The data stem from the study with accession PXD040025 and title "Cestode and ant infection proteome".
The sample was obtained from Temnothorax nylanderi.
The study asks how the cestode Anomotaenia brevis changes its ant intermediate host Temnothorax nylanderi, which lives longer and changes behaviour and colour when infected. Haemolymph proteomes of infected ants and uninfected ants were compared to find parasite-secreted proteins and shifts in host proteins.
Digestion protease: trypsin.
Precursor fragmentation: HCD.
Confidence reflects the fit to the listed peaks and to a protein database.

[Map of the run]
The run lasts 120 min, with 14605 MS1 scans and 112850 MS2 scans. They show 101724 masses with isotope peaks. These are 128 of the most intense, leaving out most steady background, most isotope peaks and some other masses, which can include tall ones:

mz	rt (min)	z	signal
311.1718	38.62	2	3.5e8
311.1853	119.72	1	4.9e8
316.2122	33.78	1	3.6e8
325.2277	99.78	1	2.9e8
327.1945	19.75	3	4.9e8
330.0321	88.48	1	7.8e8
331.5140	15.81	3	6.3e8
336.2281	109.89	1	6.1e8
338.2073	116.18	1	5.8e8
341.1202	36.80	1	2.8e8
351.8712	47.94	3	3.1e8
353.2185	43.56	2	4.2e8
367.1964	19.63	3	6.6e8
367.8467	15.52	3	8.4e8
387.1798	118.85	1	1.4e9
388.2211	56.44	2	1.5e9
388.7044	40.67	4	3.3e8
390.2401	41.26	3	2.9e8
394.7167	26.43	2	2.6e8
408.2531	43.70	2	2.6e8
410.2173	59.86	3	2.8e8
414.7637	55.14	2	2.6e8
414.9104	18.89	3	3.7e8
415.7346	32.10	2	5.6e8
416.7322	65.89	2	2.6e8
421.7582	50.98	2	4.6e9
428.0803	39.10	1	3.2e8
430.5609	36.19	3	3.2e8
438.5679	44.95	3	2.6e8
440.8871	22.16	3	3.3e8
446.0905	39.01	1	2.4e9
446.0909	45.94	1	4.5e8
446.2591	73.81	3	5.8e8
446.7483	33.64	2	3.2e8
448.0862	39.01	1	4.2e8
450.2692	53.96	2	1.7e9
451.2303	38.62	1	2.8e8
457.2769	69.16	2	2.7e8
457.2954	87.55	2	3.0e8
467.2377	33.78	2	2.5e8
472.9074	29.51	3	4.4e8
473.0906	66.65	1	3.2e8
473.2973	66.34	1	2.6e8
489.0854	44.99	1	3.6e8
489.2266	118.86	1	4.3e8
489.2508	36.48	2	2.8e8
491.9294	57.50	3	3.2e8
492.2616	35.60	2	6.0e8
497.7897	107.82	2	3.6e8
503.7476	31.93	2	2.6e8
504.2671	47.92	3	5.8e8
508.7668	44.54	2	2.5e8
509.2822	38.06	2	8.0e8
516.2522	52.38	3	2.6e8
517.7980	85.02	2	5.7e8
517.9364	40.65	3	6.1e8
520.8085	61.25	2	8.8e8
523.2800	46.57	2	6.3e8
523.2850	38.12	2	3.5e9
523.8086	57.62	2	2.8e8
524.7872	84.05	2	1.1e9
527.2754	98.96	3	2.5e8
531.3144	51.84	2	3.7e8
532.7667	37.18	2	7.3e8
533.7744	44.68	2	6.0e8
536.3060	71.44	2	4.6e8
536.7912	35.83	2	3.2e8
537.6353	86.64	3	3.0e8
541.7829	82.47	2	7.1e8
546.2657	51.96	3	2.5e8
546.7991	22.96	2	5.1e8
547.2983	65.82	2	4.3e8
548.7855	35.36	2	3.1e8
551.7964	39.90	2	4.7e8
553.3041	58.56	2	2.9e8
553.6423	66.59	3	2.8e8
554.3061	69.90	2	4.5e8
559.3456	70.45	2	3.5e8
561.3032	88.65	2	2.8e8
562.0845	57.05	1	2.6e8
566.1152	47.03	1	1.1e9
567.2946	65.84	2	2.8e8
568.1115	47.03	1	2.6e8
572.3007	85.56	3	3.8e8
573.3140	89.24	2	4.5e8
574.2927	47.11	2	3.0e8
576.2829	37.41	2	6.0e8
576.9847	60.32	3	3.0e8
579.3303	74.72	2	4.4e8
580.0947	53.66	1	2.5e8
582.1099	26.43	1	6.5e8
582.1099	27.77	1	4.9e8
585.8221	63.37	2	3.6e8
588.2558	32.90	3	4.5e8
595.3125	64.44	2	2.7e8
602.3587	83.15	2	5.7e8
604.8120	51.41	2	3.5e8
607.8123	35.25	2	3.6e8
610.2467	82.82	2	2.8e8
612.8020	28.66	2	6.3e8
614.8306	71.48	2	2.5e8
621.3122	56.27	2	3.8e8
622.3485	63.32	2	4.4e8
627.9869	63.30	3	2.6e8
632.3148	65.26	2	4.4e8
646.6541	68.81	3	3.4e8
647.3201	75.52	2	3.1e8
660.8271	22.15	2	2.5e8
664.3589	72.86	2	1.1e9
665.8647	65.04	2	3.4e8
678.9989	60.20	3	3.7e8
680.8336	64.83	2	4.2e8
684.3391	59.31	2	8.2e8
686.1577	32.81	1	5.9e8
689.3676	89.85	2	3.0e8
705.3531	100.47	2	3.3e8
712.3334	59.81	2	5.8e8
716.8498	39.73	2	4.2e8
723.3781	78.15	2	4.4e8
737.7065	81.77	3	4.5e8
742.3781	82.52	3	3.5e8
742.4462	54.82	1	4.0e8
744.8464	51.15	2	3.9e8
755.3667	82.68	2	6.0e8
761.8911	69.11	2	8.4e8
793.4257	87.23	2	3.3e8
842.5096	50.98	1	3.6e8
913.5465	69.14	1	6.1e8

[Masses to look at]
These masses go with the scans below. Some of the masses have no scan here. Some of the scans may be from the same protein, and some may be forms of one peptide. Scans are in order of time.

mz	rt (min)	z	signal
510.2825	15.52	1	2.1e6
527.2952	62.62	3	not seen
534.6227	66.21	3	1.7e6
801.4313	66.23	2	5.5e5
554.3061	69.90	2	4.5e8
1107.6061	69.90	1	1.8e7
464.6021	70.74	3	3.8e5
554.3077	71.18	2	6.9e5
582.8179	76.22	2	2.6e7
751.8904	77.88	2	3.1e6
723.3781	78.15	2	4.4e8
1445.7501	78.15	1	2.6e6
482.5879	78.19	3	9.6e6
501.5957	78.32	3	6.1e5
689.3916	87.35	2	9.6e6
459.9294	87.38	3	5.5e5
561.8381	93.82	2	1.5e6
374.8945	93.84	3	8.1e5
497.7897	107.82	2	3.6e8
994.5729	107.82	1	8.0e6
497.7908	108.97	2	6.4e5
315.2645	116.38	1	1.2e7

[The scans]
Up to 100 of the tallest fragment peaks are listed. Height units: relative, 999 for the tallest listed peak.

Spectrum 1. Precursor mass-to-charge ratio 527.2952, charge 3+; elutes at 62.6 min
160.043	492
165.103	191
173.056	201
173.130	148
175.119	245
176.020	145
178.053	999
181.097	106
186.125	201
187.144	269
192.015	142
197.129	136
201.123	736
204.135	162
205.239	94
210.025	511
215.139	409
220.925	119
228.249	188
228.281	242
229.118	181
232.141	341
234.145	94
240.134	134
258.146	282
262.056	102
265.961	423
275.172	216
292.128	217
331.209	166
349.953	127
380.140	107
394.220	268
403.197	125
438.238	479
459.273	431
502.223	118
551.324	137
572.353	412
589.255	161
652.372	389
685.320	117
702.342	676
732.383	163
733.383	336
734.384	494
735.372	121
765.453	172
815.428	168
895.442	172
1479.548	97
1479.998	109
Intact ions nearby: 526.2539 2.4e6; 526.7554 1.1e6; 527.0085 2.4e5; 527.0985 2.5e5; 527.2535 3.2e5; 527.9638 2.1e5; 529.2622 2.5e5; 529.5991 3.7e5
Marked peaks:
  240.13 b2-H2O
  258.15 b2
  275.17 y2
  438.24 y3
  551.32 y4
  652.37 y5
  685.32 b6-NH3
  702.34 b6
  765.45 y6
  815.43 b7
Interpretation: [+57.0215]-LSSKNDILTIYQK [long shot, 25%]; LSSKND[+57.0215]ILTIYQK [long shot, 20%]; LSSK[+57.0215]NDILTIYQK [long shot, 15%]
The fragments leave the site open.
From: Apolipophorins (DBV15_00558, A0A4S2KSG0, Temnothorax longispinosus), if the peptide is right

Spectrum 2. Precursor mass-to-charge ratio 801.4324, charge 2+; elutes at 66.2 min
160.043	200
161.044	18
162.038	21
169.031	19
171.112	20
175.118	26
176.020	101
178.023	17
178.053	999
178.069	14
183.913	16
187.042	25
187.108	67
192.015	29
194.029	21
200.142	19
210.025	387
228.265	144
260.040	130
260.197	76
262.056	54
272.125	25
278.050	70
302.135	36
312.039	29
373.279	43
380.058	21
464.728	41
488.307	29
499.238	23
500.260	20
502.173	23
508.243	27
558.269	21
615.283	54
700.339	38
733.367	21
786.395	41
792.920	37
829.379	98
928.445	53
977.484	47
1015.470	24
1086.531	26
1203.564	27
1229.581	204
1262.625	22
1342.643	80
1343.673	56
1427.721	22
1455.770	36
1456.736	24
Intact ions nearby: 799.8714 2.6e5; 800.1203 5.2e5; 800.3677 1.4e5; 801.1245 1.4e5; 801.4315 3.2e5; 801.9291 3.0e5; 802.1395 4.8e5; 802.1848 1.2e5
Marked peaks:
  260.20 y2
  272.13 internal EAA
  302.14 internal SVD
  373.28 y3
  464.73 b10 2+
  488.31 y4
  499.24 b11-H2O 2+
  508.24 b11 2+
  558.27 b6
  615.28 b13 2+
  700.34 b8
  792.92 precursor-NH3 2+
  829.38 b9
  928.45 b10
  1015.47 b11
  1229.58 b13
  1342.64 b14
  1427.72 y15-H2O
  1455.77 b15
Interpretation: RAGSGEAAEVSVDLLK [near certain, 99%]
From: Apolipophorins (DBV15_00558, A0A4S2KSG0, Temnothorax longispinosus)

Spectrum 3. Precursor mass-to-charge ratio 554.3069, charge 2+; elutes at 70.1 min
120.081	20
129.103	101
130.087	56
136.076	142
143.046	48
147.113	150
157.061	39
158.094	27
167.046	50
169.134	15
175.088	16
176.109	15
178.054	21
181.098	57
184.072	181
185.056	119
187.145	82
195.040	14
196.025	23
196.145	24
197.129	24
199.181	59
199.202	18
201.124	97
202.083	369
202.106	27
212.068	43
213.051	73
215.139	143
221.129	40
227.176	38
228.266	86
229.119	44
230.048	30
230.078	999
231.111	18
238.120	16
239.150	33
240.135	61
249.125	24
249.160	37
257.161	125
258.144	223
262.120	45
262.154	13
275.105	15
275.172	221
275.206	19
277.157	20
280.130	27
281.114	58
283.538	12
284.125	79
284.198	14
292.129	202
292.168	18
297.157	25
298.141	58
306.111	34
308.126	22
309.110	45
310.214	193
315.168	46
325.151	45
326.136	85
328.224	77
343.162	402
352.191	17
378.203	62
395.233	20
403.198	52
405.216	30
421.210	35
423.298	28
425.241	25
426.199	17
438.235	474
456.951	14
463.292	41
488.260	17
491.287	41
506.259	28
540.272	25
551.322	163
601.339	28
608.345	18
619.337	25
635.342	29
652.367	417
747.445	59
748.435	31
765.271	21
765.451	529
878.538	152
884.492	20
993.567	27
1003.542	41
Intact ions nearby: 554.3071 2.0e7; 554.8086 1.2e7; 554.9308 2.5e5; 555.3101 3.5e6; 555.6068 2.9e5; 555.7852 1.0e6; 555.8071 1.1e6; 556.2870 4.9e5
Marked peaks:
  129.10 y1-H2O
  130.09 y1-NH3
  136.08 Y immonium
  147.11 y1
  187.15 internal LT-CO
  197.13 internal LT-H2O
  199.18 internal IL-CO
  201.12 internal DI-CO
  202.08 a2
  212.07 b2-H2O
  213.05 b2-NH3
  215.14 internal LT
  227.18 internal IL
  229.12 internal DI
  230.08 b2
  249.16 internal IY-CO
  257.16 y2-H2O
  258.14 y2-NH3
  275.17 y2
  277.16 internal IY
  292.13 internal YQ
  310.21 internal ILT-H2O
  315.17 a3
  325.15 b3-H2O
  326.14 b3-NH3
  328.22 internal ILT
  343.16 b3
  378.20 internal TIY
  405.22 internal IYQ
  421.21 y3-NH3
  438.24 y3
  491.29 internal LTIY
  506.26 internal TIYQ
  540.27 b5-NH3
  551.32 y4
  635.34 y5-NH3
  652.37 y5
  747.45 y6-H2O
  765.45 y6
  878.54 y7
  993.57 y8
Interpretation: NDILTIYQK [near certain, 99%]
From: Apolipophorins (DBV15_00558, A0A4S2KSG0, Temnothorax longispinosus)

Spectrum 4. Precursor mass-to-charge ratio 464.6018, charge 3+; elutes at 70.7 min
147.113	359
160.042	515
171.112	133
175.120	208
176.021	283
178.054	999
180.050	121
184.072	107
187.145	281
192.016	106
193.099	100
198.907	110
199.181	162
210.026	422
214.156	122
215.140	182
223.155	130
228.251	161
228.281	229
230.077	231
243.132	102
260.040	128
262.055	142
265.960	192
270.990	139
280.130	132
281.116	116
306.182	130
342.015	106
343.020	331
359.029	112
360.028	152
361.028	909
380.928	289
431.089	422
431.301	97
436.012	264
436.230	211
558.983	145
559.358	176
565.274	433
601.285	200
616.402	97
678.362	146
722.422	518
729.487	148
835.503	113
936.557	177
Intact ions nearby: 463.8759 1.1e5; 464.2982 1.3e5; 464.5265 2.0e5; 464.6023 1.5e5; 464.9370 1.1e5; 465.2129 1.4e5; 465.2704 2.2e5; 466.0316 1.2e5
Relative to scan 3, this peptide measures about 284.18 Da heavier. Shared peaks include that scan's b2 and y1. Moved by the same mass: scan 3's y2 to 559.36 (y4 here), y3 to 722.42 (y5 here), y4 to 835.50 (y6 here), y5 to 936.56 (y7 here).
Marked peaks:
  147.11 y1
  230.08 b2
  431.30 y3
  559.36 y4
  722.42 y5
  835.50 y6
  936.56 y7
Interpretation: NDILTIYQK[+57.0215]VK [likely, 70%]
From: Apolipophorins (DBV15_00558, A0A4S2KSG0, Temnothorax longispinosus), if the peptide is right

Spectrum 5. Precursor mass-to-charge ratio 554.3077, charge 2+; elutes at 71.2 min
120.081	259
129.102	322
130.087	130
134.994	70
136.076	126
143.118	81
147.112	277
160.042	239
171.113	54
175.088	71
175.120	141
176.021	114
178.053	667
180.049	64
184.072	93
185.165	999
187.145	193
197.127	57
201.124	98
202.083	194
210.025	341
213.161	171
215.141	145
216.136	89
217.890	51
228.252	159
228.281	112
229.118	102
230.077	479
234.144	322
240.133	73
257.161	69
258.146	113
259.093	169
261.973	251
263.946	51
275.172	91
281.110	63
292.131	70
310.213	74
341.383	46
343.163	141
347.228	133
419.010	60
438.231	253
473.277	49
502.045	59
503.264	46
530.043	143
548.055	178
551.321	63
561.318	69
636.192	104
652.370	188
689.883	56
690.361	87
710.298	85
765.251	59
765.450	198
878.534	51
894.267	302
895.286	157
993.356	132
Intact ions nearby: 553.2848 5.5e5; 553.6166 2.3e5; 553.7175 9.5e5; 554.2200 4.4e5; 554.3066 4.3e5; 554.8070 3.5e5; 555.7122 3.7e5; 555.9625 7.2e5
Same precursor as scan 3. Shared peaks include scan 3's b3, y1, y2, y3, y4, y5, y6 and y7.
Marked peaks:
  129.10 y1-H2O
  130.09 y1-NH3
  136.08 Y immonium
  147.11 y1
  202.08 a2
  230.08 b2
  257.16 y2-H2O
  258.15 y2-NH3
  275.17 y2
  343.16 b3
  438.23 y3
  551.32 y4
  652.37 y5
  765.45 y6
  878.53 y7
Interpretation: NDILTIYQK [near certain, 99%]
From: Apolipophorins (DBV15_00558, A0A4S2KSG0, Temnothorax longispinosus)

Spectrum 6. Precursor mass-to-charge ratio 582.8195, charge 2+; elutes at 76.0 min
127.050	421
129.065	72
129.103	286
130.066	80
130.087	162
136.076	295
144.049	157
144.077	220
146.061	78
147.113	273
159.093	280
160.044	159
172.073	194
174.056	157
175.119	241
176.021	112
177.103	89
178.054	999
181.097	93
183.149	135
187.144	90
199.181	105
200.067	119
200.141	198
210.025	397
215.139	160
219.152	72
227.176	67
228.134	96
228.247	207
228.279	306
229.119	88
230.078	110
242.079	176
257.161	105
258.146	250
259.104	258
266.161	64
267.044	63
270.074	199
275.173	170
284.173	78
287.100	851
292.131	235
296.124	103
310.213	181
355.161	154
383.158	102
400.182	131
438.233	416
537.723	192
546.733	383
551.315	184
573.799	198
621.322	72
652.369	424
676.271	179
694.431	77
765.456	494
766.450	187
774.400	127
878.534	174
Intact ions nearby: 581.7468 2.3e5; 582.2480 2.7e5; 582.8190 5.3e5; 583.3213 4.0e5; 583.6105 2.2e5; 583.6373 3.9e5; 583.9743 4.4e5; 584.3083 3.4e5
Against scan 5, this peptide measures about 57.02 Da heavier. The peaks in common include that scan's y1, y2, y3, y4, y5, y6 and y7. Moved by the same mass: that scan's b2 to 287.10, b3 to 400.18.
Marked peaks:
  129.10 y1-H2O
  130.09 y1-NH3
  136.08 Y immonium
  144.08 a1
  147.11 y1
  172.07 b1
  257.16 y2-H2O
  258.15 y2-NH3
  259.10 a2
  270.07 b2-NH3
  275.17 y2
  287.10 b2
  383.16 b3-NH3
  400.18 b3
  438.23 y3
  551.32 y4
  652.37 y5
  765.46 y6
  878.53 y7
Interpretation: [+57.0215]-NDILTIYQK [likely, 80%]; ND[+57.0215]ILTIYQK [long shot, 5%]
The fragments leave the site open.
From: Apolipophorins (DBV15_00558, A0A4S2KSG0, Temnothorax longispinosus)

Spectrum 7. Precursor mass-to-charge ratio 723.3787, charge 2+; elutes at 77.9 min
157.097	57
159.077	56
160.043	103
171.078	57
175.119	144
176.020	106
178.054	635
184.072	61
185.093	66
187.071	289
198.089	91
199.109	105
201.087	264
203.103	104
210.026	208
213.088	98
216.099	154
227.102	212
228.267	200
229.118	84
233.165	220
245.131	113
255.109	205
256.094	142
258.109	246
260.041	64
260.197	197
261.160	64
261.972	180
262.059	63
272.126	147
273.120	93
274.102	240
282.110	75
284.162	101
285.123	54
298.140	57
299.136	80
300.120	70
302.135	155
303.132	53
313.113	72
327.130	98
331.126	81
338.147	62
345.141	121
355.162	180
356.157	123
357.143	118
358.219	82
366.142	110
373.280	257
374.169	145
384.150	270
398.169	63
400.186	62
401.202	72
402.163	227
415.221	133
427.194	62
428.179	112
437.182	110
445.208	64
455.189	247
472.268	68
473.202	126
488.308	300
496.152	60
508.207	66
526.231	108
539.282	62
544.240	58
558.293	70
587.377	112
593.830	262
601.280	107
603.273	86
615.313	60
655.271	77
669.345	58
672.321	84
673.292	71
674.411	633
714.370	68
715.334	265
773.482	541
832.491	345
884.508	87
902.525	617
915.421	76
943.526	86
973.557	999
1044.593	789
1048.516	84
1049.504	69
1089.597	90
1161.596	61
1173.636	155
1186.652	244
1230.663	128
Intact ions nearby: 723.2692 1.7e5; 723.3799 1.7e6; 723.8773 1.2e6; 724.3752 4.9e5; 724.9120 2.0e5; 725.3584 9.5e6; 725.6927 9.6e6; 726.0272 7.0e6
Relative to scan 2, this peptide measures about 156.11 Da lighter. Shared peaks include scan 2's y2, y3 and y4. Shifted by that mass: scan 2's b6 to 402.16 (b5 here), b8 to 544.24 (b7 here).
Marked peaks:
  159.08 internal GE-CO
  187.07 internal GE
  198.09 b3-H2O
  201.09 internal EA
  216.10 b3
  229.12 internal EV
  255.11 b4-H2O
  256.09 internal SGE-H2O
  258.11 internal GEA
  260.20 y2
  272.13 internal EAA
  273.12 b4
  274.10 internal SGE
  302.14 internal SVD
  331.13 internal GSGE
  345.14 internal SGEA
  373.28 y3
  374.17 a5
  384.15 b5-H2O
  401.20 internal VSVD
  402.16 b5
  415.22 internal EVSV
  445.21 a6
  455.19 b6-H2O
  473.20 b6
  488.31 y4
  526.23 b7-H2O
  544.24 b7
  587.38 y5
  655.27 b8-H2O
  674.41 y6
  714.37 precursor-H2O 2+
  773.48 y7
  884.51 y8-H2O
  902.53 y8
  973.56 y9
  1044.59 y10
  1173.64 y11
  1230.66 y12
Interpretation: AGSGEAAEVSVDLLK [near certain, 99%]
From: Apolipophorins (DBV15_00558, A0A4S2KSG0, Temnothorax longispinosus)

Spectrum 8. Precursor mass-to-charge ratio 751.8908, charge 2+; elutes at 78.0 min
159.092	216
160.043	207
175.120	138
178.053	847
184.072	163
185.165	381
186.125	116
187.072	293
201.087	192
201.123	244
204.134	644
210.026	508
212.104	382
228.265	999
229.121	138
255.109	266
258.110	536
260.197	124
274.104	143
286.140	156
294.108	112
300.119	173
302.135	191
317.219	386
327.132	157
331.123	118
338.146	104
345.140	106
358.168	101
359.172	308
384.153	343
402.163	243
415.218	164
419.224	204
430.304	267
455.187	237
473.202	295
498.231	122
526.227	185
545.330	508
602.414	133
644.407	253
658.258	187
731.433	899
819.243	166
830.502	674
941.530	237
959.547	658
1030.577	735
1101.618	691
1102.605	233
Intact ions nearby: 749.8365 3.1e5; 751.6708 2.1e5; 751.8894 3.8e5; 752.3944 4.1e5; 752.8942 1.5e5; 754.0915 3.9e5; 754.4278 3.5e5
Marked peaks: -
Interpretation: unidentified

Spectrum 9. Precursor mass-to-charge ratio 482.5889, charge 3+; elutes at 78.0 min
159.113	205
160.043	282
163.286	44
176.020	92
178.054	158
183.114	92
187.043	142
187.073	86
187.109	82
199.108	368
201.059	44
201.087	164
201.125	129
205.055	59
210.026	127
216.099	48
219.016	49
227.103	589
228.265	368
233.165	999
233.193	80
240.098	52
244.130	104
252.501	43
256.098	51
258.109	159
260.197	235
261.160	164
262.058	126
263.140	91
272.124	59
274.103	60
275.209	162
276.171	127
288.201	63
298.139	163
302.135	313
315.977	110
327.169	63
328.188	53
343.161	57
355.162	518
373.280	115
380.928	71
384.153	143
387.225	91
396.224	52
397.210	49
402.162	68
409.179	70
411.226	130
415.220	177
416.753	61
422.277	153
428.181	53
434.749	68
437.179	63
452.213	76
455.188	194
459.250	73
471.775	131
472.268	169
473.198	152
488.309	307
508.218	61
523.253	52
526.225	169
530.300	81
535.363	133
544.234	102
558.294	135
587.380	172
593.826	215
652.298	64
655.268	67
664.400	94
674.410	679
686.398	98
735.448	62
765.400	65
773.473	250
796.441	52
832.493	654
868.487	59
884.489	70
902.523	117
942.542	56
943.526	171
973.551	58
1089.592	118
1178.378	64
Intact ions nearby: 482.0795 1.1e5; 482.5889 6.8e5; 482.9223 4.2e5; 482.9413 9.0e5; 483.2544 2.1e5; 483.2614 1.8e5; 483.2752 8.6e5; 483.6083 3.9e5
Same neutral mass as scan 7, in a different charge state and at about the same time. Shared peaks include scan 7's y2, y3, y4, y5, y6, y7, y8 and y9.
Marked peaks:
  216.10 b3
  240.10 internal GEA-H2O
  258.11 internal GEA
  260.20 y2
  272.12 internal EAA
  274.10 internal SGE
  302.14 internal SVD
  328.19 internal VDL
  373.28 y3
  384.15 b5-H2O
  402.16 b5
  415.22 internal EVSV
  455.19 b6-H2O
  473.20 b6
  488.31 y4
  526.23 b7-H2O
  544.23 b7
  587.38 y5
  655.27 b8-H2O
  674.41 y6
  773.47 y7
  902.52 y8
  973.55 y9
Interpretation: AGSGEAAEVSVDLLK [near certain, 99%]
From: Apolipophorins (DBV15_00558, A0A4S2KSG0, Temnothorax longispinosus)

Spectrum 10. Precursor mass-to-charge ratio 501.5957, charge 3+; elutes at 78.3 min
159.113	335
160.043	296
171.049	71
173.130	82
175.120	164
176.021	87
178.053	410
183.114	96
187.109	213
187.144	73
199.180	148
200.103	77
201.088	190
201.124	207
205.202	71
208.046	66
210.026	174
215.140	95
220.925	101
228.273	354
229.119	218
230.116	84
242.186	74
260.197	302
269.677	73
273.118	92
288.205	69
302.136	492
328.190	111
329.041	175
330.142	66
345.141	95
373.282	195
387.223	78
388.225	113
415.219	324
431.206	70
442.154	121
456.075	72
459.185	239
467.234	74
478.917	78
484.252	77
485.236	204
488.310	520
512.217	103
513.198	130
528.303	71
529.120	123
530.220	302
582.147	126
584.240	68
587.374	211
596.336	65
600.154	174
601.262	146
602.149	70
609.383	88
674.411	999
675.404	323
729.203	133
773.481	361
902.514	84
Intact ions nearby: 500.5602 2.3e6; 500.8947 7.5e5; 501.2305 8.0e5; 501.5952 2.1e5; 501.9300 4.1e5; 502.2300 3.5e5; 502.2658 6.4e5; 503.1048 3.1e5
Compared with scan 9, the neutral mass is about 57.02 Da heavier. Recurring here: that scan's y2, y3, y4, y5, y6, y7 and y8. Shifted by that mass: scan 9's b3 to 273.12, b5 to 459.19, b6 to 530.22, b7 to 601.26.
Marked peaks:
  187.14 y3 2+
  242.19 y2-H2O
  260.20 y2
  273.12 b3
  302.14 internal SVD
  328.19 internal VDL
  330.14 b4
  345.14 internal SGEA
  373.28 y3
  415.22 internal EVSV
  459.19 b5
  488.31 y4
  512.22 b6-H2O
  530.22 b6
  587.37 y5
  601.26 b7
  674.41 y6
  773.48 y7
  902.51 y8
Interpretation: [+57.0215]-AGSGEAAEVSVDLLK [likely, 65%]
From: Apolipophorins (DBV15_00558, A0A4S2KSG0, Temnothorax longispinosus), if the peptide is right

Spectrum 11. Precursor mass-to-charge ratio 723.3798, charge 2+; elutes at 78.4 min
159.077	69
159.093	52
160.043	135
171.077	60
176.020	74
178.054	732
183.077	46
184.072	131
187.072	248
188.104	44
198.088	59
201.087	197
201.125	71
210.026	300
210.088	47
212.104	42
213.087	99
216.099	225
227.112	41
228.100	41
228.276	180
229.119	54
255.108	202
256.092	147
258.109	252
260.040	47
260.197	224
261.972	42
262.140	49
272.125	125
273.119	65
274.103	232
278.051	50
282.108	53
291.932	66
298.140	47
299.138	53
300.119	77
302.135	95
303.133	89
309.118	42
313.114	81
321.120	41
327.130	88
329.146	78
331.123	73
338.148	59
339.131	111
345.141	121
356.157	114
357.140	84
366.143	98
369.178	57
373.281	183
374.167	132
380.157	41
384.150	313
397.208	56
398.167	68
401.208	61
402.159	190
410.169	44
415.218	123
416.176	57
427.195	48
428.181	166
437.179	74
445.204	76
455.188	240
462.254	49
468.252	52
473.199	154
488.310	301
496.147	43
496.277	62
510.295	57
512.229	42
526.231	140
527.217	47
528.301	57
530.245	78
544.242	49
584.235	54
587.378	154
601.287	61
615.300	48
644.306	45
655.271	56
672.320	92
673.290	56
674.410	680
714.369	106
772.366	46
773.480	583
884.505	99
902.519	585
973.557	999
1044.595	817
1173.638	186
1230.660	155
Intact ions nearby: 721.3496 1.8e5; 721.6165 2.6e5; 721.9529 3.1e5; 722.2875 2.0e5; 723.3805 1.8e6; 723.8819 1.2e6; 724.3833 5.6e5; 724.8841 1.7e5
Same neutral mass as scan 9, in a different charge state and at about the same time. Shared peaks include that scan's y2, y3, y4, y5, y6, y7, y8 and y9.
Marked peaks:
  159.08 internal GE-CO
  183.08 internal EA-H2O
  187.07 internal GE
  188.10 a3
  198.09 b3-H2O
  201.09 internal EA
  201.13 internal EV-CO
  216.10 b3
  229.12 internal EV
  255.11 b4-H2O
  256.09 internal SGE-H2O
  258.11 internal GEA
  260.20 y2
  272.13 internal EAA
  273.12 b4
  274.10 internal SGE
  302.14 internal SVD
  329.15 internal GEAA
  331.12 internal GSGE
  345.14 internal SGEA
  373.28 y3
  374.17 a5
  384.15 b5-H2O
  402.16 b5
  415.22 internal EVSV
  445.20 a6
  455.19 b6-H2O
  473.20 b6
  488.31 y4
  526.23 b7-H2O
  544.24 b7
  587.38 y5
  655.27 b8-H2O
  674.41 y6
  714.37 precursor-H2O 2+
  773.48 y7
  884.51 y8-H2O
  902.52 y8
  973.56 y9
  1044.60 y10
  1173.64 y11
  1230.66 y12
Interpretation: AGSGEAAEVSVDLLK [near certain, 99%]
From: Apolipophorins (DBV15_00558, A0A4S2KSG0, Temnothorax longispinosus)

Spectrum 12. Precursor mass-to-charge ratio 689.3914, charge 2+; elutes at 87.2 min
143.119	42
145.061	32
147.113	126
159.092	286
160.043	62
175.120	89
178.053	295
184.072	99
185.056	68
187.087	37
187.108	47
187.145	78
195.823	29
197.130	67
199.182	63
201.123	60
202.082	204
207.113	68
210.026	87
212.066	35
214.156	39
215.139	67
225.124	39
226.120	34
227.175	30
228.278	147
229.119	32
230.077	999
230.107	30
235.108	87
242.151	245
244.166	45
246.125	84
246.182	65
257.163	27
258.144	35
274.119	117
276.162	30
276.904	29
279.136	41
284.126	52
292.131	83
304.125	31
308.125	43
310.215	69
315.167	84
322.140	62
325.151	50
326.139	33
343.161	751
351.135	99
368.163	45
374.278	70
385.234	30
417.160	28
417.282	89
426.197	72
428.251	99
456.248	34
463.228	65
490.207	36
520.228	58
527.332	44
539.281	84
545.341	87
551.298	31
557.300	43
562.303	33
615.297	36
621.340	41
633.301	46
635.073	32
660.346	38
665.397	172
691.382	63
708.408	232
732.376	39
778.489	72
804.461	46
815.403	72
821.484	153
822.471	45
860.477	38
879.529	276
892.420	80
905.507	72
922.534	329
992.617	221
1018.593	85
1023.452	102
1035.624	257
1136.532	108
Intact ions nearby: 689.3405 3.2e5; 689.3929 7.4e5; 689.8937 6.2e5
Relative to scan 5, this peptide measures about 270.17 Da heavier. Shared peaks include that scan's b2, b3 and y1. Moved by the same mass: scan 5's y2 to 545.34 (y4 here), y3 to 708.41 (y5 here), y4 to 821.48 (y6 here), y5 to 922.53 (y7 here), y6 to 1035.62 (y8 here).
Marked peaks:
  147.11 y1
  187.15 internal LT-CO
  197.13 internal LT-H2O
  199.18 internal IL-CO
  201.12 internal DI-CO
  202.08 a2
  212.07 b2-H2O
  215.14 internal LT
  227.18 internal IL
  229.12 internal DI
  230.08 b2
  246.18 y2
  292.13 internal YQ
  315.17 a3
  325.15 b3-H2O
  326.14 b3-NH3
  343.16 b3
  417.28 y3
  428.25 a4
  456.25 b4
  463.23 internal YQK[+43.0058]
  527.33 y4-H2O
  539.28 b5-H2O
  545.34 y4
  557.30 b5
  562.30 internal YQK[+43.0058]V
  691.38 y5-NH3
  708.41 y5
  804.46 y6-NH3
  821.48 y6
  905.51 y7-NH3
  922.53 y7
  1018.59 y8-NH3
  1035.62 y8
Interpretation: NDILTIYQK[+43.0058]VK [very likely, 90%]
From: Apolipophorins (DBV15_00558, A0A4S2KSG0, Temnothorax longispinosus)

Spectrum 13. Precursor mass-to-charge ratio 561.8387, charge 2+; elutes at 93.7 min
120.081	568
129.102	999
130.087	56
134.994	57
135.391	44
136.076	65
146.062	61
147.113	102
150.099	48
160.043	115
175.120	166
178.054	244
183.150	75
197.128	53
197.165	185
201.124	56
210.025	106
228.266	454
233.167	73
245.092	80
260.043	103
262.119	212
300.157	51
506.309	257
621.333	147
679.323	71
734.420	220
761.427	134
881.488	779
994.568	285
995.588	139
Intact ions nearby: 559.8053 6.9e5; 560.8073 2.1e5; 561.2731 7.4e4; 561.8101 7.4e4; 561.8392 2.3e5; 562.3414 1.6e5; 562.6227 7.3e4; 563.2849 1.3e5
Marked peaks:
  120.08 F immonium
  175.12 y1
  300.16 internal LDA
  506.31 y4
  621.33 y5
  734.42 y6
  881.49 y7
  994.57 y8
Interpretation: KIFLDALFR [near certain, 99%]
From: Apolipophorins (DBV15_00558, A0A4S2KSG0, Temnothorax longispinosus)

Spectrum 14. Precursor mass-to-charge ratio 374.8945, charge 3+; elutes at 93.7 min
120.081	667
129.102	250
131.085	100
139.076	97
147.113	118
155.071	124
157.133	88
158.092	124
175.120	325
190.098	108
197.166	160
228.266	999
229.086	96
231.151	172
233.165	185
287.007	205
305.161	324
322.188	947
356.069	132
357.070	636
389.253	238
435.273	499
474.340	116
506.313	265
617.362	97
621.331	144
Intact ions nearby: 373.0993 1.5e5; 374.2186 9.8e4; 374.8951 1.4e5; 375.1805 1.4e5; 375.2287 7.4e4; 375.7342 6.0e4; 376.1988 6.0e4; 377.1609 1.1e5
Same neutral mass as scan 13, in a different charge state and at about the same time. Recurring here: scan 13's y1, y4 and y5.
Marked peaks:
  120.08 F immonium
  158.09 y1-NH3
  175.12 y1
  305.16 y2-NH3
  322.19 y2
  389.25 b3
  435.27 y3
  506.31 y4
  617.36 b5
  621.33 y5
Interpretation: KIFLDALFR [near certain, 99%]
From: Apolipophorins (DBV15_00558, A0A4S2KSG0, Temnothorax longispinosus)

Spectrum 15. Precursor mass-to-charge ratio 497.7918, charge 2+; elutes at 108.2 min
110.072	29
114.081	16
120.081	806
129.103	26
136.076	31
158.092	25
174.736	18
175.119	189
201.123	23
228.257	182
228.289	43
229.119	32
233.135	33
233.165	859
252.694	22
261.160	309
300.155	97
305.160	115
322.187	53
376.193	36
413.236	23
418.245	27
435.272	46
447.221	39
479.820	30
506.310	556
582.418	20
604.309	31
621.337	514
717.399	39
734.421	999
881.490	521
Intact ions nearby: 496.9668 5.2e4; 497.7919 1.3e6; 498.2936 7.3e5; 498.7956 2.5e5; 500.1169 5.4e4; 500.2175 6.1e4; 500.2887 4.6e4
Compared with scan 14, this peptide measures about 128.09 Da lighter. Recurring here: scan 14's y1, y2, y3, y4 and y5. Moved by the same mass: that scan's b3 to 261.16 (b2 here).
Marked peaks:
  120.08 F immonium
  158.09 y1-NH3
  175.12 y1
  201.12 internal LD-CO
  229.12 internal LD
  233.17 a2
  261.16 b2
  300.16 internal LDA
  305.16 y2-NH3
  322.19 y2
  418.25 y3-NH3
  435.27 y3
  447.22 internal FLDA
  506.31 y4
  604.31 y5-NH3
  621.34 y5
  717.40 y6-NH3
  734.42 y6
  881.49 y7
Interpretation: IFLDALFR [near certain, 99%]
From: Apolipophorins (DBV15_00558, A0A4S2KSG0, Temnothorax longispinosus)

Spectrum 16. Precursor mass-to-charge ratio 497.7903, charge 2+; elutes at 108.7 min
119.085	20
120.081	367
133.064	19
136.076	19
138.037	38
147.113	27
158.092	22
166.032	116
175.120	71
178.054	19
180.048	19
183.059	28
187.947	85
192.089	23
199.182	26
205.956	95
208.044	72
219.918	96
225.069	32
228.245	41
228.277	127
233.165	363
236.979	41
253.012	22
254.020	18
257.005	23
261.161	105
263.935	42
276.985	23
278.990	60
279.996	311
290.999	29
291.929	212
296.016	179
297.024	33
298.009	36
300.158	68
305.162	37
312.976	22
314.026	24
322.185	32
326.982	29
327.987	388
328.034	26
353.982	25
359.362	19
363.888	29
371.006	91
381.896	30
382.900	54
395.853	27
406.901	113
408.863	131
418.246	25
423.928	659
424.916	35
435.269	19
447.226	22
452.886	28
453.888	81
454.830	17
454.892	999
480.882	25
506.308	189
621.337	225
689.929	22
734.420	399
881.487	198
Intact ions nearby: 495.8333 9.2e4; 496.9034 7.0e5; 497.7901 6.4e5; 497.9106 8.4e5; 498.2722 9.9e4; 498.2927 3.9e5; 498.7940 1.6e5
Same precursor as scan 15. The peaks in common include that scan's b2, y1, y2, y3, y4, y5, y6 and y7.
Marked peaks:
  120.08 F immonium
  158.09 y1-NH3
  175.12 y1
  233.17 a2
  261.16 b2
  300.16 internal LDA
  305.16 y2-NH3
  322.19 y2
  418.25 y3-NH3
  435.27 y3
  447.23 internal FLDA
  506.31 y4
  621.34 y5
  734.42 y6
  881.49 y7
Interpretation: IFLDALFR [near certain, 99%]
From: Apolipophorins (DBV15_00558, A0A4S2KSG0, Temnothorax longispinosus)

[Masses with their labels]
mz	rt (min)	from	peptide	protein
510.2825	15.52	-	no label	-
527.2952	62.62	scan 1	[+57.0215]-LSSKNDILTIYQK (only a guess)	Apolipophorins (A0A4S2KSG0), if the peptide is right
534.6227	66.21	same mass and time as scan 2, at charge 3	RAGSGEAAEVSVDLLK	Apolipophorins (A0A4S2KSG0)
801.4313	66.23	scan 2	RAGSGEAAEVSVDLLK	Apolipophorins (A0A4S2KSG0)
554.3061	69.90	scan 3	NDILTIYQK	Apolipophorins (A0A4S2KSG0)
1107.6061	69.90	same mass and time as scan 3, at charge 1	NDILTIYQK	Apolipophorins (A0A4S2KSG0)
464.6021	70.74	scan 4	NDILTIYQK[+57.0215]VK (uncertain)	Apolipophorins (A0A4S2KSG0), if the peptide is right
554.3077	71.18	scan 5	NDILTIYQK	Apolipophorins (A0A4S2KSG0)
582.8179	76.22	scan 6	[+57.0215]-NDILTIYQK (site uncertain)	Apolipophorins (A0A4S2KSG0)
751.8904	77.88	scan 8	no label	-
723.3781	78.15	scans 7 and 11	AGSGEAAEVSVDLLK	Apolipophorins (A0A4S2KSG0)
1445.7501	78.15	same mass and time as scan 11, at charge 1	AGSGEAAEVSVDLLK	Apolipophorins (A0A4S2KSG0)
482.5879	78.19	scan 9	AGSGEAAEVSVDLLK	Apolipophorins (A0A4S2KSG0)
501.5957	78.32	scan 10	[+57.0215]-AGSGEAAEVSVDLLK (uncertain)	Apolipophorins (A0A4S2KSG0), if the peptide is right
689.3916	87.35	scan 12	NDILTIYQK[+43.0058]VK	Apolipophorins (A0A4S2KSG0)
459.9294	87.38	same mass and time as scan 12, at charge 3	NDILTIYQK[+43.0058]VK	Apolipophorins (A0A4S2KSG0)
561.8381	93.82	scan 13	KIFLDALFR	Apolipophorins (A0A4S2KSG0)
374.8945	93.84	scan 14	KIFLDALFR	Apolipophorins (A0A4S2KSG0)
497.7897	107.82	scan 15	IFLDALFR	Apolipophorins (A0A4S2KSG0)
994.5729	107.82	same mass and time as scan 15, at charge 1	IFLDALFR	Apolipophorins (A0A4S2KSG0)
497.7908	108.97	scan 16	IFLDALFR	Apolipophorins (A0A4S2KSG0)
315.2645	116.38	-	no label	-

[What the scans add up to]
- Scans 2, 3, 5, 6, 7, 9, 11, 12, 13, 14, 15 and 16: 6 peptides of Apolipophorins (DBV15_00558, A0A4S2KSG0, Temnothorax longispinosus). These scans cover residues 383-393 and 405-428 of its 3437 residues. Scans 1, 4 and 10 may belong here too.